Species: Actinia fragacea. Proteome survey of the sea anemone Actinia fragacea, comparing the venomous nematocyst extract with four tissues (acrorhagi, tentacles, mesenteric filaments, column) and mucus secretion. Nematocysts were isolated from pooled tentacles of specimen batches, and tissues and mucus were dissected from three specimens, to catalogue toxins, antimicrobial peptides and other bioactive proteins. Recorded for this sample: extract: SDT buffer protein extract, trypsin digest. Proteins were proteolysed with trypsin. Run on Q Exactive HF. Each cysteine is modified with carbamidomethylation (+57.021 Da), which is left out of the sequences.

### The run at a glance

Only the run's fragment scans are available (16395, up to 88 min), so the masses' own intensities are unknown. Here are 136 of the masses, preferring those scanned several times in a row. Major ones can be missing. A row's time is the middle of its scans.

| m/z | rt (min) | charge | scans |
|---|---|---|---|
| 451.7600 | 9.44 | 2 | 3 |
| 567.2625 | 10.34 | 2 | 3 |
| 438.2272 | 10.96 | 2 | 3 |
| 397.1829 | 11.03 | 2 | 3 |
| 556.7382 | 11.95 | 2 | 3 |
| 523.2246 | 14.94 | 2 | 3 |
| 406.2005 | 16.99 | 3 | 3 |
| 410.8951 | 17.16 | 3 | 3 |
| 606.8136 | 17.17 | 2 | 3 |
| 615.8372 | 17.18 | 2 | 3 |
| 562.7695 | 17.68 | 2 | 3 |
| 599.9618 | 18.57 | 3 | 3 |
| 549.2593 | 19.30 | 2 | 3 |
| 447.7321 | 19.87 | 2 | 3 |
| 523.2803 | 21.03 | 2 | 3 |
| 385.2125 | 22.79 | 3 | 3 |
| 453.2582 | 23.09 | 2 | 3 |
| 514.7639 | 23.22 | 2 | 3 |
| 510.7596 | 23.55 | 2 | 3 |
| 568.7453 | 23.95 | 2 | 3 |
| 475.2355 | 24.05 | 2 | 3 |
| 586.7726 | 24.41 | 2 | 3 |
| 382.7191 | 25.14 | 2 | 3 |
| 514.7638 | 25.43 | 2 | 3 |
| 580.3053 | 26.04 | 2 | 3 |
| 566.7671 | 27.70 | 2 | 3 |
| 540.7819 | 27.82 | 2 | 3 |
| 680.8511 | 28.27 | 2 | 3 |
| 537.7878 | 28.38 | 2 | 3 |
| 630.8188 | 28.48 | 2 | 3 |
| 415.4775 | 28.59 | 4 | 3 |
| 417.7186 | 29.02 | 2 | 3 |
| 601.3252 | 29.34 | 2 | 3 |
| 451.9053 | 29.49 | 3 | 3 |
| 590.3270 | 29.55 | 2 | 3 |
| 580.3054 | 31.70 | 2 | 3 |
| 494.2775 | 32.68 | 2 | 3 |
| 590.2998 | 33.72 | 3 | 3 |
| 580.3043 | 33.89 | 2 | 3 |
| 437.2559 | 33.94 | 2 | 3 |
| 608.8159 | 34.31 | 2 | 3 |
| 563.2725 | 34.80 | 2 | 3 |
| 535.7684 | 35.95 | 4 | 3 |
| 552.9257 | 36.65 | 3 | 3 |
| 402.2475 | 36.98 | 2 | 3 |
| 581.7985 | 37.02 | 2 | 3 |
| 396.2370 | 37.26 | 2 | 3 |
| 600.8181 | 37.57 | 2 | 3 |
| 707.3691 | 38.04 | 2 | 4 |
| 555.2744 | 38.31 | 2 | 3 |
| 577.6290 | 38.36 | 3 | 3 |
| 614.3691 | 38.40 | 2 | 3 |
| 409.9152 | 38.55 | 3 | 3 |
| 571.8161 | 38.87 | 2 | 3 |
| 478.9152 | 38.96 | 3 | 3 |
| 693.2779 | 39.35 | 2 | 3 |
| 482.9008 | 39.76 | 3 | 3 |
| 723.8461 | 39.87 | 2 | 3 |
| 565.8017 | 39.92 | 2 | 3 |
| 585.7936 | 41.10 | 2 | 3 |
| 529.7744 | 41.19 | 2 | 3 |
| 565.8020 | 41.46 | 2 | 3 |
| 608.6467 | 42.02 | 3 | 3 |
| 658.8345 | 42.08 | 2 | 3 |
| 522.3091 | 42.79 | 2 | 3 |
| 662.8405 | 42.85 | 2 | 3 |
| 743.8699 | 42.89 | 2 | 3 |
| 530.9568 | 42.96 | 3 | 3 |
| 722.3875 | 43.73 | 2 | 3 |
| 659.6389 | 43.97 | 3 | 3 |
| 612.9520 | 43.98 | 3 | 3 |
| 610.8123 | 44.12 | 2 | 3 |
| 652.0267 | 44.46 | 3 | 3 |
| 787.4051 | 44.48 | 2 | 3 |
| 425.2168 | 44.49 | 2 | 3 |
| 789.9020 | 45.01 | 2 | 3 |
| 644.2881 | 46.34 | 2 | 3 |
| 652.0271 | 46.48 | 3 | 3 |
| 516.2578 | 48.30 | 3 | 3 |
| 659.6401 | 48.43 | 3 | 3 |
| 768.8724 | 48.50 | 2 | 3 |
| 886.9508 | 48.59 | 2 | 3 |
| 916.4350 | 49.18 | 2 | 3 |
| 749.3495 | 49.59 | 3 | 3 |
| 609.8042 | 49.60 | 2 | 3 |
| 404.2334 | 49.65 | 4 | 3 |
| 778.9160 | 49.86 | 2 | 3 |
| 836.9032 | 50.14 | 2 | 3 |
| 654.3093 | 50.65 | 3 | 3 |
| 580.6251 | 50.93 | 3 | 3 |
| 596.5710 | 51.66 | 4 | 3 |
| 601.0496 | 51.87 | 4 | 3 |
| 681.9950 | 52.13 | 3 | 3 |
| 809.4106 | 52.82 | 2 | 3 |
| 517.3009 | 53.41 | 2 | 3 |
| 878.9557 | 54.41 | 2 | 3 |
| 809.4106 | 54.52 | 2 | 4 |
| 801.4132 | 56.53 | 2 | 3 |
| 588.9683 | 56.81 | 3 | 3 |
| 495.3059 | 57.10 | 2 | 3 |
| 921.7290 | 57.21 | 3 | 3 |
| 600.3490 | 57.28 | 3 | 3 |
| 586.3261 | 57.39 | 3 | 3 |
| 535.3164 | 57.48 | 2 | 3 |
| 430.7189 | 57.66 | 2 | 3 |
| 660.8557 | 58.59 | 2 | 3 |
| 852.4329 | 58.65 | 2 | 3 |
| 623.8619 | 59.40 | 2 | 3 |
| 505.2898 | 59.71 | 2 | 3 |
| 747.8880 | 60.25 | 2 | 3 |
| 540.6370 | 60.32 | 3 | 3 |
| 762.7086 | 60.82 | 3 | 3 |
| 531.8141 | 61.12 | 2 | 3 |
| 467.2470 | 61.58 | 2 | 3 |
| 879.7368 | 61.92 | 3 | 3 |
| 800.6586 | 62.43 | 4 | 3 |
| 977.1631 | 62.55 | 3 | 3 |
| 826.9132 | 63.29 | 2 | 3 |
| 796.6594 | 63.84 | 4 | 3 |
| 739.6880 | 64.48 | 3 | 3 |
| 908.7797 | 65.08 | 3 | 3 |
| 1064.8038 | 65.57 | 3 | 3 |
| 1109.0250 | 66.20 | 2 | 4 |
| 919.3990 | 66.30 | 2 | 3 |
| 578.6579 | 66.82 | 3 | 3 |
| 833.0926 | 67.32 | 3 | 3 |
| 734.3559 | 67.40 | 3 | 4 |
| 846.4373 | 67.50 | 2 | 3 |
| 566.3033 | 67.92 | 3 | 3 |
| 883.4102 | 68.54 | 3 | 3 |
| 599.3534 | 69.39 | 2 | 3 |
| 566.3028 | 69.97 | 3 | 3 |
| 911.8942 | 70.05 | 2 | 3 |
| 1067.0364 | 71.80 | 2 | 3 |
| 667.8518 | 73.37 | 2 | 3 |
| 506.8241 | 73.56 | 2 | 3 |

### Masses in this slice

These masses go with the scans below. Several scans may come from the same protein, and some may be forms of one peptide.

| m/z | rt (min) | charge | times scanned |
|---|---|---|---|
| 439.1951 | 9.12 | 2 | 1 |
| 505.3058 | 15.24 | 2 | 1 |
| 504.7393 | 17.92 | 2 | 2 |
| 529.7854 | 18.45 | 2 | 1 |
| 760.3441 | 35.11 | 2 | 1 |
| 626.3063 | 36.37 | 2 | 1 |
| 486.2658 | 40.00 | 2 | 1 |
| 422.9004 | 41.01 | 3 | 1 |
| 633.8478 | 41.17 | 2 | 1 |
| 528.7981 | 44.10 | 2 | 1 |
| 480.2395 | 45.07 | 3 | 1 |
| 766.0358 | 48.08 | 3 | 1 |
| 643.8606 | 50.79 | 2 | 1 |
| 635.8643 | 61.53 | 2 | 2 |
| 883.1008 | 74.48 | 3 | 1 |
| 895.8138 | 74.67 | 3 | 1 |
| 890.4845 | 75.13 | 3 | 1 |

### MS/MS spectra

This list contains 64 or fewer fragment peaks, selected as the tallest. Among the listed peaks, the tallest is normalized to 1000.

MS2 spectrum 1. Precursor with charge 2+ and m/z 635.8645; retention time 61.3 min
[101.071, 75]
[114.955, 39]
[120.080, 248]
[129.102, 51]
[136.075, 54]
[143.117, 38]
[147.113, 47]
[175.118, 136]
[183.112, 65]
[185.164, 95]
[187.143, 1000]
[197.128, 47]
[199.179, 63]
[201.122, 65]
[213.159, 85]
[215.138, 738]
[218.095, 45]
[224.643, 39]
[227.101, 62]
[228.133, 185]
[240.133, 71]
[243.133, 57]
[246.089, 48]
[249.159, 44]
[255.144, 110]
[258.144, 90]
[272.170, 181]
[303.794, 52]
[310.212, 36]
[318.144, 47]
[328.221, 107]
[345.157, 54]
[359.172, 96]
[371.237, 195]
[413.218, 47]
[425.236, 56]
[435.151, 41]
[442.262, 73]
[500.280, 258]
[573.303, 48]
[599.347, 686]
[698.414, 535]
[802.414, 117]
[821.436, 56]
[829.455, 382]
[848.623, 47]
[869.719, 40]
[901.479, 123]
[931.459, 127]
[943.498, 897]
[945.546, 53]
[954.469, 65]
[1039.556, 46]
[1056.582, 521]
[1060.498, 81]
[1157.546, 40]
Likeliest peptide: TLLNMVVEVPR
Reliability: confident
Peak assignments:
187.143  a2
943.498  y8
215.138  b2
599.347  y5
698.414  y6
1056.582  y9
829.455  y7
500.280  y4
371.237  y3
228.133  int LN
272.170  y2
175.118  y1
255.144  y2-NH3
328.221  b3
359.172  int LNM
442.262  b4
425.236  b4-NH3
345.157  int NMV
573.303  b5
246.089  int NM
197.128  b2-H2O
1039.556  y9-NH3
218.095  int NM-CO
310.212  b3-H2O

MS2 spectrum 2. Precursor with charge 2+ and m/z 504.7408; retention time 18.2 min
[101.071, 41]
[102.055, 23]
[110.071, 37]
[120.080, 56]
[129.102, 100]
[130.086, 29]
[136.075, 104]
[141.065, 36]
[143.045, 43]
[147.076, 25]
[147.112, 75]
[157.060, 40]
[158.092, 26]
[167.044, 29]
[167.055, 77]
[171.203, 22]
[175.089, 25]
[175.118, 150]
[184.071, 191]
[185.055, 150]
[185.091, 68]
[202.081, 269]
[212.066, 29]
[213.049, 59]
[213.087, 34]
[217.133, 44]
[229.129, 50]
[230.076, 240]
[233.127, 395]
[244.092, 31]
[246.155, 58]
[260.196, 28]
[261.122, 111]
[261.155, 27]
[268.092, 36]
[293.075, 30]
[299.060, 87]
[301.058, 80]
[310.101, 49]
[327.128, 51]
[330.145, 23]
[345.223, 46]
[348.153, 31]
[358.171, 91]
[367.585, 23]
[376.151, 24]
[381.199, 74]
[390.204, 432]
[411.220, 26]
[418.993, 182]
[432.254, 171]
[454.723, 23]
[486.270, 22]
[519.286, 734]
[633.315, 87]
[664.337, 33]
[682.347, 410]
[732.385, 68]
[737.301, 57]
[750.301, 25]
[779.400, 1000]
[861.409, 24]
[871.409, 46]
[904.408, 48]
Likeliest peptide: NDPYSSVAR
Reliability: confident
Peak assignments:
779.400  y7
519.286  y5
390.204  y7²⁺
682.347  y6
233.127  int PY-CO
202.081  a2
230.076  b2
432.254  y4
175.118  y1
261.122  int PY
136.075  immonium Y
381.199  y7-H2O²⁺
185.091  int DP-CO
213.049  b2-NH3
246.155  y2
327.128  b3
229.129  y2-NH3
310.101  b3-NH3
345.223  y3
213.087  int DP
664.337  y6-H2O
348.153  int PYS
212.066  b2-H2O
158.092  y1-NH3
376.151  int DPY
330.145  int PYS-H2O

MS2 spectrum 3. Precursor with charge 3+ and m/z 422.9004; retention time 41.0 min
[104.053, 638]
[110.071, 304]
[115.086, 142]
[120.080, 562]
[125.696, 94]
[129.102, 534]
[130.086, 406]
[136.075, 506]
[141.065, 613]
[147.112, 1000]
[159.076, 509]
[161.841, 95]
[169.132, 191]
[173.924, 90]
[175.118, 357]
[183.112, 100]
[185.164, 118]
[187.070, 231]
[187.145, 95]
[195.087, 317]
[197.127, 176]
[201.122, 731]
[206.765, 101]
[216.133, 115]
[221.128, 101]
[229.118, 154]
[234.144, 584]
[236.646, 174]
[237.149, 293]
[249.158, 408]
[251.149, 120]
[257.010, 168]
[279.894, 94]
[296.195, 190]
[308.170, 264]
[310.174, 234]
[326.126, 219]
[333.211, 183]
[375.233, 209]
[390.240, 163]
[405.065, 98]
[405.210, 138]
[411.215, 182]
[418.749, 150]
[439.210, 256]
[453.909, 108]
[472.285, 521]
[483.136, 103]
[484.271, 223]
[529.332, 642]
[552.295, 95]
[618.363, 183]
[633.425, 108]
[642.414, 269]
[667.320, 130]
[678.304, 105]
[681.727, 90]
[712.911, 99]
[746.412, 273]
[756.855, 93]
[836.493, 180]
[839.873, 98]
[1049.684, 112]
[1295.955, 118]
Likeliest peptide: ADLMGHLPVVSK
Reliability: confident
Peak assignments:
147.112  y1
529.332  y5
104.053  immonium M
234.144  y2
129.102  y1-H2O
159.076  a2
130.086  y1-NH3
110.071  immonium H
642.414  y6
308.170  int GHL
439.210  int LMGH
187.070  b2
484.271  y9²⁺
326.126  int MGH
296.195  int PVV
333.211  y3
836.493  y8
390.240  y7²⁺
418.749  y8²⁺
216.133  y2-H2O

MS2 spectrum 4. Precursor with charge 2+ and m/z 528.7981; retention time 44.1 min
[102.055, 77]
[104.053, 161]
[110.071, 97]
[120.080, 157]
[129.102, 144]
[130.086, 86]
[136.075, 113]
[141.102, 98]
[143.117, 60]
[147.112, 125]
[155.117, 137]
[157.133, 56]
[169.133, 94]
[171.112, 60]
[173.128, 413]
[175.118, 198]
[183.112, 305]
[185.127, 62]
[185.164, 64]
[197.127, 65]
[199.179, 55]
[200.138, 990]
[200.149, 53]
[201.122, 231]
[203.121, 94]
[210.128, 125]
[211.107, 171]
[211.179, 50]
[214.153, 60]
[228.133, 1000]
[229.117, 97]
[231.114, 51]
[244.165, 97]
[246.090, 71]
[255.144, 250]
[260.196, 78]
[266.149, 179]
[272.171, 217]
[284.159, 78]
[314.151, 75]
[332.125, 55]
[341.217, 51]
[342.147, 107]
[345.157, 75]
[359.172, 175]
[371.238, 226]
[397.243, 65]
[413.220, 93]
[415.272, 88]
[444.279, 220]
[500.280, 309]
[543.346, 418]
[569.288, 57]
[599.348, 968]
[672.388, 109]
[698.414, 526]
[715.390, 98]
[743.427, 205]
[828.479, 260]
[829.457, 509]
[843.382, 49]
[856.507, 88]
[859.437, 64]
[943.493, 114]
Against scan 1, the neutral mass is about 214.13 Da lighter. The peaks in common include scan 1's y1, y2, y3, y4, y5, y6, y7 and y8. Shifted by that mass: scan 1's b4 to 228.133 (b2 here), b5 to 359.172 (b3 here).
Likeliest peptide: LNMVVEVPR
Reliability: confident
Peak assignments:
228.133  b2
200.138  a2
599.348  y5
698.414  y6
829.457  y7
500.280  y4
255.144  y2-NH3
201.122  int VE-CO
371.238  y3
272.171  y2
175.118  y1
359.172  b3
211.107  b2-NH3
104.053  immonium M
943.493  y8
342.147  b3-NH3
229.117  int VE
169.133  int VP-CO
203.121  int MV-CO
102.055  immonium E
345.157  int NMV
246.090  int NM
197.127  int VP
231.114  int MV

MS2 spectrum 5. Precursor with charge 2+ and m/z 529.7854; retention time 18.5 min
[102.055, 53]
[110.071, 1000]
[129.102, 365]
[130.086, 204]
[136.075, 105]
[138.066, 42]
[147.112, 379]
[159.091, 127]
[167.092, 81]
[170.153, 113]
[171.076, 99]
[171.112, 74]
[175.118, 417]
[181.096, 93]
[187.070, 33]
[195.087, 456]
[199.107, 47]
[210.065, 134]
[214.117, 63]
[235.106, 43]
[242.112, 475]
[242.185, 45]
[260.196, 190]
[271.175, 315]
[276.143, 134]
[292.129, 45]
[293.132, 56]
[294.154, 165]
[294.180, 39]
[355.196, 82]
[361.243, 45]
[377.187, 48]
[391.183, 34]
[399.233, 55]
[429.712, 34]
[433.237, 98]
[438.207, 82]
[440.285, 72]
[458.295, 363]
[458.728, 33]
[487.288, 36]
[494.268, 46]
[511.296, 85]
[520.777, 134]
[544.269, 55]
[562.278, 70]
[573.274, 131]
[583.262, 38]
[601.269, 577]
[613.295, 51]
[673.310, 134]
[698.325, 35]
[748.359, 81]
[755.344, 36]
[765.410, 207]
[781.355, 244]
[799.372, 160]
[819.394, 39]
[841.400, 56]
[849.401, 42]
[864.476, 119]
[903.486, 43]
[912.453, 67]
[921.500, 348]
Likeliest peptide: HGVSGYPTLK
Reliability: confident
Peak assignments:
110.071  immonium H
601.269  b6
195.087  b2
147.112  y1
129.102  y1-H2O
458.295  y4
921.500  y9
781.355  b8-H2O
765.410  y7
130.086  y1-NH3
260.196  y2
294.154  b3
799.372  b8
276.143  b3-H2O
520.777  p-H2O²⁺
573.274  a6
864.476  y8
136.075  immonium Y
181.096  int PT-H2O
438.207  b5
167.092  a2
171.112  int PT-CO
440.285  y4-H2O
912.453  b9
199.107  int PT
242.185  y2-H2O
361.243  y3
903.486  y9-H2O
583.262  b6-H2O
698.325  b7
391.183  b8-H2O²⁺

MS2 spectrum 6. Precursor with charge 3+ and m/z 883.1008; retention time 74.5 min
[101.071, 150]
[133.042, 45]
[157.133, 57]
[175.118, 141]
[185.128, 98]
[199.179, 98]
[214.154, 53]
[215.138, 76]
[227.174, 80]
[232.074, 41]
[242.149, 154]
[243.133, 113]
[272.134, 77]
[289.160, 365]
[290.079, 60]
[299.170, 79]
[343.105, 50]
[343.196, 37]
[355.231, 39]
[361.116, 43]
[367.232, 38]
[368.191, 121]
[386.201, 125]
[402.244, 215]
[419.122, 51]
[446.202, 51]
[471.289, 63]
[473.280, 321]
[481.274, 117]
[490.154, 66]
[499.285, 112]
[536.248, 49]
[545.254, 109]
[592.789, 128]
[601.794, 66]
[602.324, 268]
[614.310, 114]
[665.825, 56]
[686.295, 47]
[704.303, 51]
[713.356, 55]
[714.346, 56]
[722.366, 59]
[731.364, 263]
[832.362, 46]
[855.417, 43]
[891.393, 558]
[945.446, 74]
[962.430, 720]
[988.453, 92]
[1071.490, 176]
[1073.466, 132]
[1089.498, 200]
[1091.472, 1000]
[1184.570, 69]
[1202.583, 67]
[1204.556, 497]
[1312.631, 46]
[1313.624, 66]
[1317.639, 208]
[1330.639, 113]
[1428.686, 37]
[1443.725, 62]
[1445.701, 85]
Likeliest peptide: LANSIDSTADTLQLIEACEEAINR
Reliability: confident
Peak assignments:
1091.472  y9
962.430  y8
891.393  y7
1204.556  y10
289.160  y2
473.280  y4
602.324  y5
731.364  y6
402.244  y3
1317.639  y11
1089.498  b11
1071.490  b11-H2O
242.149  int LQ
101.071  immonium Q
175.118  y1
1073.466  y9-H2O
386.201  b4
368.191  b4-H2O
481.274  b5-H2O
614.310  b6
243.133  int IE
1330.639  b13
499.285  b5
199.179  int LI-CO
185.128  b2
988.453  b10
1445.701  y12
227.174  int LI
299.170  b3
272.134  y2-NH3
215.138  int TL
1184.570  b12-H2O
1202.583  b12
490.154  int EACE
1313.624  b13-NH3
471.289  a5
1443.725  b14
290.079  int CE
157.133  a2
713.356  y6-H2O
214.154  int LQ-CO
419.122  int CEE
446.202  y7²⁺
343.105  int EAC-H2O
1312.631  b13-H2O
133.042  immonium C(cam)
361.116  int EAC
855.417  b9-H2O
232.074  int AC
355.231  int LQL
343.196  int TLQ

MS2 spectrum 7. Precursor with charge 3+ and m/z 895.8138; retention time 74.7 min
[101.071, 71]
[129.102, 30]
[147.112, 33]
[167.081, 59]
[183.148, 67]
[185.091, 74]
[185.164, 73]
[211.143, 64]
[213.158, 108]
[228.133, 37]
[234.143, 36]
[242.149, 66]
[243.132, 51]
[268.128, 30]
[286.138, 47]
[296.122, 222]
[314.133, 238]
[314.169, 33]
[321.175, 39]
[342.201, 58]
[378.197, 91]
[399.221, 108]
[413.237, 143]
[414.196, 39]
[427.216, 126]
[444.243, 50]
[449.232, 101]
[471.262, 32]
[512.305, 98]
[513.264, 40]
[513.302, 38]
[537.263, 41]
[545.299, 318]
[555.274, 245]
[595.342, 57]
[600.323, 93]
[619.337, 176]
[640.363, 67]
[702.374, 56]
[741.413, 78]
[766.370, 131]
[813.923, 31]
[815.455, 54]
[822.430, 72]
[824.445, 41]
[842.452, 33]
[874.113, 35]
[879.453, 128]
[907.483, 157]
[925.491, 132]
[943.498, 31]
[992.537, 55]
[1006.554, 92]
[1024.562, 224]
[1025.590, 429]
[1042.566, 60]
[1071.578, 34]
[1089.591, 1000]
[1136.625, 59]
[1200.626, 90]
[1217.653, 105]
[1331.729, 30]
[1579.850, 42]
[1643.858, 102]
Likeliest peptide: VLEAVQTTTVPSEIQPLLM(ox)GLAGSSK
Reliability: confident
Peak assignments:
1089.591  y11
1025.590  y11-CH4SO
545.299  y11²⁺
555.274  int PSEIQ
314.133  int PSE
1024.562  b10-H2O
296.122  int PSE-H2O
619.337  y7
413.237  b4
925.491  b9-H2O
766.370  y8
879.453  y9
427.216  int PSEI
213.158  b2
399.221  int TTVP
1217.653  y12
1643.858  y16
449.232  y5
512.305  b5
600.323  y12-H2O²⁺
378.197  y4
1200.626  y12-NH3
741.413  b7
185.091  int PS
185.164  a2
822.430  y16²⁺
101.071  immonium Q
640.363  b6
183.148  int PL-CO
242.149  int IQ
211.143  int PL
1042.566  b10
167.081  int PS-H2O
342.201  b3
702.374  y8-CH4SO
992.537  y10
815.455  y9-CH4SO
243.132  int LE
1579.850  y16-CH4SO
824.445  b8-H2O
321.175  y3
513.302  y11-CH4SO²⁺
228.133  int VQ
234.143  y2
1071.578  y11-H2O
147.112  y1
314.169  int LEA
842.452  b8
471.262  int PLLM(ox)
943.498  b9
813.923  y16-NH3²⁺
129.102  y1-H2O

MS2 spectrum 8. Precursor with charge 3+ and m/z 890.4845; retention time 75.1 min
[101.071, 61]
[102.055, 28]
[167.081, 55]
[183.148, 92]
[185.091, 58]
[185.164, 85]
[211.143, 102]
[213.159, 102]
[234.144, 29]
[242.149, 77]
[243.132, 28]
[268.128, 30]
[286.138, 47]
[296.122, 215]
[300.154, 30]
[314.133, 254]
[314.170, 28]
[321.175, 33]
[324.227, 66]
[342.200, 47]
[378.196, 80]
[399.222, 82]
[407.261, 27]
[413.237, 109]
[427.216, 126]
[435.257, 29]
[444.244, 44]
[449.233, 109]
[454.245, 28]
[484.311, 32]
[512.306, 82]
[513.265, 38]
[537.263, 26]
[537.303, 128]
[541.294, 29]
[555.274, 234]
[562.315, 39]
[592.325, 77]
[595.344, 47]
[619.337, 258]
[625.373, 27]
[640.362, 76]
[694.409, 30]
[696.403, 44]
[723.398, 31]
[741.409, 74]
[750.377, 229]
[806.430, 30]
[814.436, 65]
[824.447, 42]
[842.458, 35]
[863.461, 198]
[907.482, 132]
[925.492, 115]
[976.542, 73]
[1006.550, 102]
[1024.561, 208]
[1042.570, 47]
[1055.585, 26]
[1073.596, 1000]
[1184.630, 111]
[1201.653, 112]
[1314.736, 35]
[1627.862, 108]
Relative to scan 7, the neutral mass is about 15.99 Da lighter. Recurring here: scan 7's b7, b8, b10, y2, y3, y4, y5 and y7. Moved by the same mass, divided by the ion's charge: scan 7's y8 to 750.377, y9 to 863.461, y10 to 976.542, y11 to 1073.596, y11²⁺ to 537.303.
Likeliest peptide: VLEAVQTTTVPSEIQPLLMGLAGSSK
Reliability: confident
Peak assignments:
1073.596  y11
619.337  y7
314.133  int PSE
555.274  int PSEIQ
750.377  y8
296.122  int PSE-H2O
1024.561  b10-H2O
863.461  y9
537.303  y11²⁺
427.216  int PSEI
925.492  b9-H2O
1201.653  y12
1184.630  y12-NH3
413.237  b4
449.233  y5
1627.862  y16
213.159  b2
211.143  int PL
183.148  int PL-CO
185.164  a2
399.222  int TTVP
512.306  b5
378.196  y4
242.149  int IQ
592.325  y12-H2O²⁺
640.362  b6
741.409  b7
976.542  y10
324.227  int PLL
814.436  y16²⁺
101.071  immonium Q
185.091  int PS
167.081  int PS-H2O
1042.570  b10
342.200  b3
824.447  b8-H2O
562.315  y6
1314.736  y13
842.458  b8
321.175  y3
484.311  a5
723.398  b7-H2O
300.154  int EAV
234.144  y2
243.132  int LE
314.170  int LEA
102.055  immonium E
625.373  int PLLMGL
1055.585  y11-H2O

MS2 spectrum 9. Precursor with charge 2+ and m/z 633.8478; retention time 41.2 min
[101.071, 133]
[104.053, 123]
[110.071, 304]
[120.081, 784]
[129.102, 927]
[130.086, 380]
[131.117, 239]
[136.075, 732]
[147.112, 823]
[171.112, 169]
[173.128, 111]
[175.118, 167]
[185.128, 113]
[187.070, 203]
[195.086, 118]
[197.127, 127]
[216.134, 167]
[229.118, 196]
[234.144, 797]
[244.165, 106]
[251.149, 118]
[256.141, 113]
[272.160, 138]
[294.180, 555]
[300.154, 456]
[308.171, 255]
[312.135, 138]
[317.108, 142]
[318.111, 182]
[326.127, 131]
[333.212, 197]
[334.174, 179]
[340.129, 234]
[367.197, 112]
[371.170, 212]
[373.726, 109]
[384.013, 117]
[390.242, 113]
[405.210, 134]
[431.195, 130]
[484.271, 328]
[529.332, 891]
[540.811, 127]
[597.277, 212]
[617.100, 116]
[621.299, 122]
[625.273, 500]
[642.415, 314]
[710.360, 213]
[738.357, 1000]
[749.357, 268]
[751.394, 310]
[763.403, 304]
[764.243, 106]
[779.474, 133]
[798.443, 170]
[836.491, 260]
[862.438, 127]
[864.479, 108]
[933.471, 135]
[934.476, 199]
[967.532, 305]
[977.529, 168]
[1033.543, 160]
Same neutral mass as scan 3, at another charge and at about the same time. Recurring here: that scan's y1, y2, y3, y5, y6, y7²⁺, y8 and y9²⁺.
Likeliest peptide: ADLMGHLPVVSK
Reliability: confident
Peak assignments:
738.357  b7
129.102  y1-H2O
529.332  y5
147.112  y1
234.144  y2
625.273  b6
300.154  b3
130.086  y1-NH3
484.271  y9²⁺
642.415  y6
967.532  y9
110.071  immonium H
836.491  y8
308.171  int GHL
710.360  a7
597.277  a6
187.070  b2
934.476  b9
333.212  y3
229.118  int DL
216.134  y2-H2O
1033.543  b10
272.160  a3
779.474  y7
326.127  int MGH
431.195  b4
540.811  y10²⁺
197.127  int PV
104.053  immonium M
195.086  int GH
251.149  int HL
390.242  y7²⁺

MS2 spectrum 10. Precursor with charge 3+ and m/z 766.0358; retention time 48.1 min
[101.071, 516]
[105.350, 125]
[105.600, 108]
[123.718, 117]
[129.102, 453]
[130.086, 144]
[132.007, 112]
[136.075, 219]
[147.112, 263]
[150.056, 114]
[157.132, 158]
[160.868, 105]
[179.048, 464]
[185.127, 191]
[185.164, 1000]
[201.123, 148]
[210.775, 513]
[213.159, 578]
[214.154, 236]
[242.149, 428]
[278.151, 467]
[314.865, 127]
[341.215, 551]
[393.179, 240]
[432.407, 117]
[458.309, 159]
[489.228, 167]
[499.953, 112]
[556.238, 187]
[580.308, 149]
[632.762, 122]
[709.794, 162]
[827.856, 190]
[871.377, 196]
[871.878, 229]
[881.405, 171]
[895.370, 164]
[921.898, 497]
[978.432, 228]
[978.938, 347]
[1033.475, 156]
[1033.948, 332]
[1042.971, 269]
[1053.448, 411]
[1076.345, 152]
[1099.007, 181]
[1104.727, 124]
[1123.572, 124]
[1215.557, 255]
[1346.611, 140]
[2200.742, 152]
Likeliest peptide: VLQLTSTEENKGDDPLYDMK
Reliability: confident
Peak assignments:
185.164  a2
213.159  b2
341.215  b3
101.071  immonium Q
921.898  y16²⁺
278.151  y2
129.102  y1-H2O
242.149  int LQ
1053.448  y9
978.938  y17²⁺+i
1033.948  y18-NH3²⁺
147.112  y1
393.179  y3
214.154  int LQ-CO
871.878  y15²⁺+i
978.432  y17²⁺
136.075  immonium Y
871.377  y15²⁺
827.856  y14²⁺
556.238  y4
1099.007  y19²⁺
881.405  y7
489.228  int DPLY
1033.475  y18-H2O²⁺
130.086  y1-NH3

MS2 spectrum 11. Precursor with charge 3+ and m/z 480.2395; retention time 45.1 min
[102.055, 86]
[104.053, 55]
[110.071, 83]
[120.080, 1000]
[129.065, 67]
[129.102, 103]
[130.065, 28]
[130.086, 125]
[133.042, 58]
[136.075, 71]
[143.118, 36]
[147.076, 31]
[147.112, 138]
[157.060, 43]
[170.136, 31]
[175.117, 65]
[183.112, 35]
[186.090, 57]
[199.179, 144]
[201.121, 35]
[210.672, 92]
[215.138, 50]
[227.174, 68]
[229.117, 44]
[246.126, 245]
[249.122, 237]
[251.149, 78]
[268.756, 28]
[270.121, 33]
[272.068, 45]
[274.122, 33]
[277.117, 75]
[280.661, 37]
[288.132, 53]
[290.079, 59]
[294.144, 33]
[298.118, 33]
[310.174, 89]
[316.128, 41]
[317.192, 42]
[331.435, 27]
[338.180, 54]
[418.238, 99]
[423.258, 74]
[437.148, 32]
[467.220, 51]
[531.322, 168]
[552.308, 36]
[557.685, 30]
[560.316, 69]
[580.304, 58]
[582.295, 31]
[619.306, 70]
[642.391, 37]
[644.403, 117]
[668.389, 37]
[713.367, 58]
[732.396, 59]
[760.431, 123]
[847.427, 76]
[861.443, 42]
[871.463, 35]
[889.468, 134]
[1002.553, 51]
Likeliest peptide: FECLESLHIYK
Reliability: confident
Peak assignments:
120.080  immonium F
246.126  int CL-CO
249.122  a2
147.112  y1
889.468  y7
130.086  y1-NH3
760.431  y6
129.102  y1-H2O
310.174  y2
102.055  immonium E
110.071  immonium H
251.149  int LH
277.117  b2
423.258  y3
136.075  immonium Y
560.316  y4
290.079  int EC
133.042  immonium C(cam)
338.180  int SLH
467.220  int ESLH
1002.553  y8
272.068  int EC-H2O
280.661  y4²⁺
201.121  int SL
183.112  int SL-H2O
871.463  y7-H2O
274.122  int CL
437.148  b3
147.076  y2-NH3²⁺

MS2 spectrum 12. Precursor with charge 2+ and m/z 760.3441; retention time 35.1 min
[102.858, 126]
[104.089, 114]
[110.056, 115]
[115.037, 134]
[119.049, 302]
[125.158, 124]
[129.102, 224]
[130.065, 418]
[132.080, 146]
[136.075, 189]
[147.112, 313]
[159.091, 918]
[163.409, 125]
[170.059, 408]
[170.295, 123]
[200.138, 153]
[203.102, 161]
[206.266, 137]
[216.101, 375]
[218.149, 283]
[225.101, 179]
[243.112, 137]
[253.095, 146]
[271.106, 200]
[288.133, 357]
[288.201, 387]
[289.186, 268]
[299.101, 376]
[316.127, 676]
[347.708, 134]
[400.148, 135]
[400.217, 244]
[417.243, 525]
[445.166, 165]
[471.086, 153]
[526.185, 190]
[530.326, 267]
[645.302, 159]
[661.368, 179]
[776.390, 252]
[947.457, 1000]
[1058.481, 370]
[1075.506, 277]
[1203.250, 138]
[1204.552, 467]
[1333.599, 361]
Likeliest peptide: WEEQGNDMIQAAK
Reliability: confident
Peak assignments:
947.457  y9
159.091  immonium W
316.127  b2
417.243  y4
1204.552  y11
1058.481  y10-NH3
1333.599  y12
288.133  a2
147.112  y1
218.149  y2
1075.506  y10
289.186  y3
530.326  y5
776.390  y7
400.217  y4-NH3
129.102  y1-H2O
661.368  y6
445.166  b3
200.138  y2-H2O

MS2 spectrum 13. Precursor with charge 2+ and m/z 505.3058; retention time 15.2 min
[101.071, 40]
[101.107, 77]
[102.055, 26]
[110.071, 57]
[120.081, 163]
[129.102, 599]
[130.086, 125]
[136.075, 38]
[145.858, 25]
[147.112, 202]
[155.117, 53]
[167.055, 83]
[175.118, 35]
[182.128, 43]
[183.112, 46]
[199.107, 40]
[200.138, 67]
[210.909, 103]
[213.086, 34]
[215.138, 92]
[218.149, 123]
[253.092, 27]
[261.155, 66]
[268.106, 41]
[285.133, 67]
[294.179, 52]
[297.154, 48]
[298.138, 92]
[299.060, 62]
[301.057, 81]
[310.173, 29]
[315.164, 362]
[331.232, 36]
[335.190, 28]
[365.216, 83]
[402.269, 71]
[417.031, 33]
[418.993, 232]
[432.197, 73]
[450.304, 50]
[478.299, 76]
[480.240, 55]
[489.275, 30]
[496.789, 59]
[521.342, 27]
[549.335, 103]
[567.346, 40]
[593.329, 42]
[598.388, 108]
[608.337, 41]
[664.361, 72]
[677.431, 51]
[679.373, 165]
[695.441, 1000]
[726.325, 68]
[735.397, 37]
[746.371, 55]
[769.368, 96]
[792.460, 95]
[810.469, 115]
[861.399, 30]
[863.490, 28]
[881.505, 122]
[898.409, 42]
Likeliest peptide: KADPPVALAK
Reliability: confident
Peak assignments:
695.441  y7
129.102  y1-H2O
315.164  b3
147.112  y1
679.373  b7
130.086  y1-NH3
218.149  y2
881.505  y9
810.469  y8
598.388  y6
549.335  int PPVALA
792.460  b8
298.138  b3-NH3
365.216  int PPVA
101.107  a1
478.299  int PPVAL
402.269  y4
200.138  b2
496.789  p-NH3²⁺
294.179  int PPV
297.154  b3-H2O
183.112  b2-NH3
182.128  b2-H2O
608.337  b6
331.232  y3
213.086  int DP
863.490  b9

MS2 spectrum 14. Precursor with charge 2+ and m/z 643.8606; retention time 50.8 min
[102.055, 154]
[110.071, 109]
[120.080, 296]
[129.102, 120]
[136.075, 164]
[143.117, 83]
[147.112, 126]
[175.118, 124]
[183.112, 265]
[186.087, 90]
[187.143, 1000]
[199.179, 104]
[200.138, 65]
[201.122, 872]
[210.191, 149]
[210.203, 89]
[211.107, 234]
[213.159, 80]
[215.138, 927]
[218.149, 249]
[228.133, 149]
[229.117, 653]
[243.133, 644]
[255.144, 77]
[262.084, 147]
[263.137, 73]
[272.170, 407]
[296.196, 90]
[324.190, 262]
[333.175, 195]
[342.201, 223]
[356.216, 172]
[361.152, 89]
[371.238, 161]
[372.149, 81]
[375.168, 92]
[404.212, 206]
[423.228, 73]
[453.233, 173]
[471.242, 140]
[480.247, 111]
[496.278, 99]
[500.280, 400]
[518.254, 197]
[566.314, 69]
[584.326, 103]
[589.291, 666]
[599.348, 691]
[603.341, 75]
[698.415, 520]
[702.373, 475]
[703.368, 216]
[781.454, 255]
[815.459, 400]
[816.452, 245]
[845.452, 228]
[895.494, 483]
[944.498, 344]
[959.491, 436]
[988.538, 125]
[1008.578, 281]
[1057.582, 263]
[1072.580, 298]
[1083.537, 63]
Compared with scan 1, this peptide measures about 15.99 Da heavier. The peaks in common include that scan's b2, y1, y2, y3, y4, y5 and y6. Moved by the same mass: scan 1's y7 to 845.452, y8 to 959.491, y9 to 1072.580.
Likeliest peptide: TLLNM(ox)VVEVPR
Reliability: confident
Peak assignments:
187.143  a2
215.138  b2
599.348  y5
698.415  y6
895.494  y8-CH4SO
959.491  y8
272.170  y2
500.280  y4
1072.580  y9
1008.578  y9-CH4SO
781.454  y7-CH4SO
845.452  y7
371.238  y3
102.055  immonium E
471.242  y8-H2O²⁺
175.118  y1
480.247  y8²⁺
584.326  y10-H2O²⁺
375.168  int LNM(ox)
361.152  int NM(ox)V
255.144  y2-NH3
423.228  y7²⁺
Probably mixed in: EVLELIANADAK [z=2] - y1 147.112, y2 218.149, b2 229.117, y3 333.175, b3 342.201, y4 404.212, y5 518.254, y6 589.291, y7 702.373, y8 815.459, y9 944.498, y10 1057.582

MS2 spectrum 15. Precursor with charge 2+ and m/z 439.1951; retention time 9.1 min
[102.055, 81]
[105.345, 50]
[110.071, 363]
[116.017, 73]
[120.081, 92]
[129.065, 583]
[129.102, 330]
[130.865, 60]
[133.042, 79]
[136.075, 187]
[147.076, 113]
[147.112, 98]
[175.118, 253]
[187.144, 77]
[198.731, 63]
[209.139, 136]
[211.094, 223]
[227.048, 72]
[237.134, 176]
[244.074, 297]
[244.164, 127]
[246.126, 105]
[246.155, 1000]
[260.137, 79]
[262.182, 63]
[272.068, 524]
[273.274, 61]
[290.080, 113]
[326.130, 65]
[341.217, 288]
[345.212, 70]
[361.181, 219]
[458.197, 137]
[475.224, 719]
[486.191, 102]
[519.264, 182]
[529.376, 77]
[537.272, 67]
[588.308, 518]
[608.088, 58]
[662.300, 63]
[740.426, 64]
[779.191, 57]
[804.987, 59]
Likeliest peptide: ECINDAR
Reliability: confident
Peak assignments:
246.155  y2
475.224  y4
272.068  b2-H2O
588.308  y5
175.118  y1
361.181  y3
458.197  y4-NH3
290.080  b2
102.055  a1
133.042  immonium C(cam)

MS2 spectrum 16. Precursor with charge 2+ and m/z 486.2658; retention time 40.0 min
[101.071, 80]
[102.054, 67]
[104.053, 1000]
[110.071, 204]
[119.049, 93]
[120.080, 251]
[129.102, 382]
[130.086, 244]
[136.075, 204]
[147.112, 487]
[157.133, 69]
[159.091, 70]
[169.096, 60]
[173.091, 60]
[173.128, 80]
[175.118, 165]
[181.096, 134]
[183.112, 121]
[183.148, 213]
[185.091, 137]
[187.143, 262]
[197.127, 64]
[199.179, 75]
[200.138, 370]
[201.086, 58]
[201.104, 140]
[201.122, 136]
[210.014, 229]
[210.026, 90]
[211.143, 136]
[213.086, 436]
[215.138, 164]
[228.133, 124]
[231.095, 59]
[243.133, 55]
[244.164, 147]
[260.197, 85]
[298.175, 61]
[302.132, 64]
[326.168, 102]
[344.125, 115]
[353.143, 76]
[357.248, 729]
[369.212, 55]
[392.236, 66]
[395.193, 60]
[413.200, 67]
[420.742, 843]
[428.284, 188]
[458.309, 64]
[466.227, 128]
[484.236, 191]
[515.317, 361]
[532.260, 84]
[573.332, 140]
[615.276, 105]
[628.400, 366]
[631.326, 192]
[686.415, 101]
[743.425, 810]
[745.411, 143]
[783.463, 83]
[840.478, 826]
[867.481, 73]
Likeliest peptide: MPDLSAPIK
Reliability: confident
Peak assignments:
104.053  immonium M
420.742  y8²⁺
840.478  y8
743.425  y7
357.248  y3
147.112  y1
213.086  int PD
129.102  y1-H2O
628.400  y6
515.317  y5
130.086  y1-NH3
183.148  int PI-CO
484.236  int PDLSA
428.284  y4
201.104  a2
185.091  int PD-CO
201.122  int LS
211.143  int PI
183.112  int LS-H2O
344.125  b3
615.276  b6
326.168  int PDL
260.197  y2
173.128  int LS-CO
413.200  int PDLS
169.096  int AP
369.212  int LSAP

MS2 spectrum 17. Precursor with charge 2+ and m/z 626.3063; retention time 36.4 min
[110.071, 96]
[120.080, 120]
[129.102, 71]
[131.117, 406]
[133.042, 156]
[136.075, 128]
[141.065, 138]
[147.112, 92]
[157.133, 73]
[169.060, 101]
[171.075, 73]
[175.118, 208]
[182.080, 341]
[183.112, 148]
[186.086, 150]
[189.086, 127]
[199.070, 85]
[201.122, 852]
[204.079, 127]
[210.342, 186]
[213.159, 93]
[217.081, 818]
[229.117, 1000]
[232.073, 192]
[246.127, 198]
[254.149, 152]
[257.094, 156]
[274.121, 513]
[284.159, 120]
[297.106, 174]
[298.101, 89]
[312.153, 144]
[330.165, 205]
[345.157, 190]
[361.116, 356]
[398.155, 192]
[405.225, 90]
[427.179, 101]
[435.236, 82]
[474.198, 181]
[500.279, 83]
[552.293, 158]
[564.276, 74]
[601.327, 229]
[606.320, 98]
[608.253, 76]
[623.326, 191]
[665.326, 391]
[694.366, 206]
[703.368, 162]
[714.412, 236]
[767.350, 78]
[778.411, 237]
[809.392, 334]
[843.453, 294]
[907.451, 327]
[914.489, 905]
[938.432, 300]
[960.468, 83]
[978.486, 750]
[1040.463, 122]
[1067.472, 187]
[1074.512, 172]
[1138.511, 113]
Likeliest peptide: ICAEITEIM(ox)R
Reliability: confident
Peak assignments:
914.489  y8-CH4SO
978.486  y8
274.121  b2
665.326  y5
361.116  int CAE
907.451  y7
843.453  y7-CH4SO
778.411  y6
714.412  y6-CH4SO
601.327  y5-CH4SO
175.118  y1
246.127  a2
345.157  b3
474.198  b4
1074.512  y9-CH4SO
133.042  immonium C(cam)
1138.511  y9
500.279  y4-CH4SO
960.468  y8-H2O
435.236  y3
564.276  y4

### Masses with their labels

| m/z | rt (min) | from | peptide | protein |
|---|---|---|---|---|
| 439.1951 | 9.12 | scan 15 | ECINDAR | Vinculin (A0A6P8HPZ5) |
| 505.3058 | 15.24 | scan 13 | KADPPVALAK | Protein disulfide-isomerase (A0A6P8I7L6) |
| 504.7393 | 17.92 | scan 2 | NDPYSSVAR | Vinculin (A0A6P8HPZ5) |
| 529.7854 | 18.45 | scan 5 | HGVSGYPTLK | Protein disulfide-isomerase (A0A6P8I7L6) |
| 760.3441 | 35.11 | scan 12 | WEEQGNDMIQAAK | Vinculin (A0A6P8HPZ5) |
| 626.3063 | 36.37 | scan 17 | ICAEITEIM(ox)R | Vinculin (A0A6P8HPZ5) |
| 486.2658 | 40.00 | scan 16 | MPDLSAPIK | Vinculin (A0A6P8HPZ5) |
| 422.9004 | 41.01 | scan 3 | ADLMGHLPVVSK | Aminopeptidase N-like (A0A6P8HWU7) |
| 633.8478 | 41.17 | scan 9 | ADLMGHLPVVSK | Aminopeptidase N-like (A0A6P8HWU7) |
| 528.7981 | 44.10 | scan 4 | LNMVVEVPR | Inorganic pyrophosphatase (A0A6P8HE66) |
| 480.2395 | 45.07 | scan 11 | FECLESLHIYK | Uncharacterized protein LOC116305687 (A0A6P8IWL1) |
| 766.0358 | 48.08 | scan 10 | VLQLTSTEENKGDDPLYDMK | Vinculin (A0A6P8HPZ5) |
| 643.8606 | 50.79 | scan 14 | TLLNM(ox)VVEVPR | Inorganic pyrophosphatase (A0A6P8HE66) |
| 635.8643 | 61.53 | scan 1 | TLLNMVVEVPR | Inorganic pyrophosphatase (A0A6P8HE66) |
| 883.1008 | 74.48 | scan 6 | LANSIDSTADTLQLIEACEEAINR | Vinculin (A0A6P8HPZ5) |
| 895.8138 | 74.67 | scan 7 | VLEAVQTTTVPSEIQPLLM(ox)GLAGSSK | Aminopeptidase N-like (A0A6P8HWU7) |
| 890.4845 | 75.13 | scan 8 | VLEAVQTTTVPSEIQPLLMGLAGSSK | Aminopeptidase N-like (A0A6P8HWU7) |

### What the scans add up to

- Scans 1, 4 and 14: 2 peptides of Inorganic pyrophosphatase (LOC116288228, A0A6P8HE66, Actinia tenebrosa). These scans cover residues 80-90 of its 327 residues.
- Scans 2, 6, 10, 12, 15, 16 and 17: 7 peptides of Vinculin (LOC116293823, A0A6P8HPZ5, Actinia tenebrosa). These scans cover residues 36-44, 96-104, 234-263, 410-416, 599-622 and 817-829 of its 970 residues.
- Scans 3, 7, 8 and 9: 2 peptides of Aminopeptidase N-like (LOC116293747, A0A6P8HWU7, Actinia tenebrosa). These scans cover residues 33-58 and 106-117 of its 187 residues.
- Scans 5 and 13: 2 peptides of Protein disulfide-isomerase (LOC116299976, A0A6P8I7L6, Actinia tenebrosa). These scans cover residues 858-867 and 881-890 of its 1286 residues.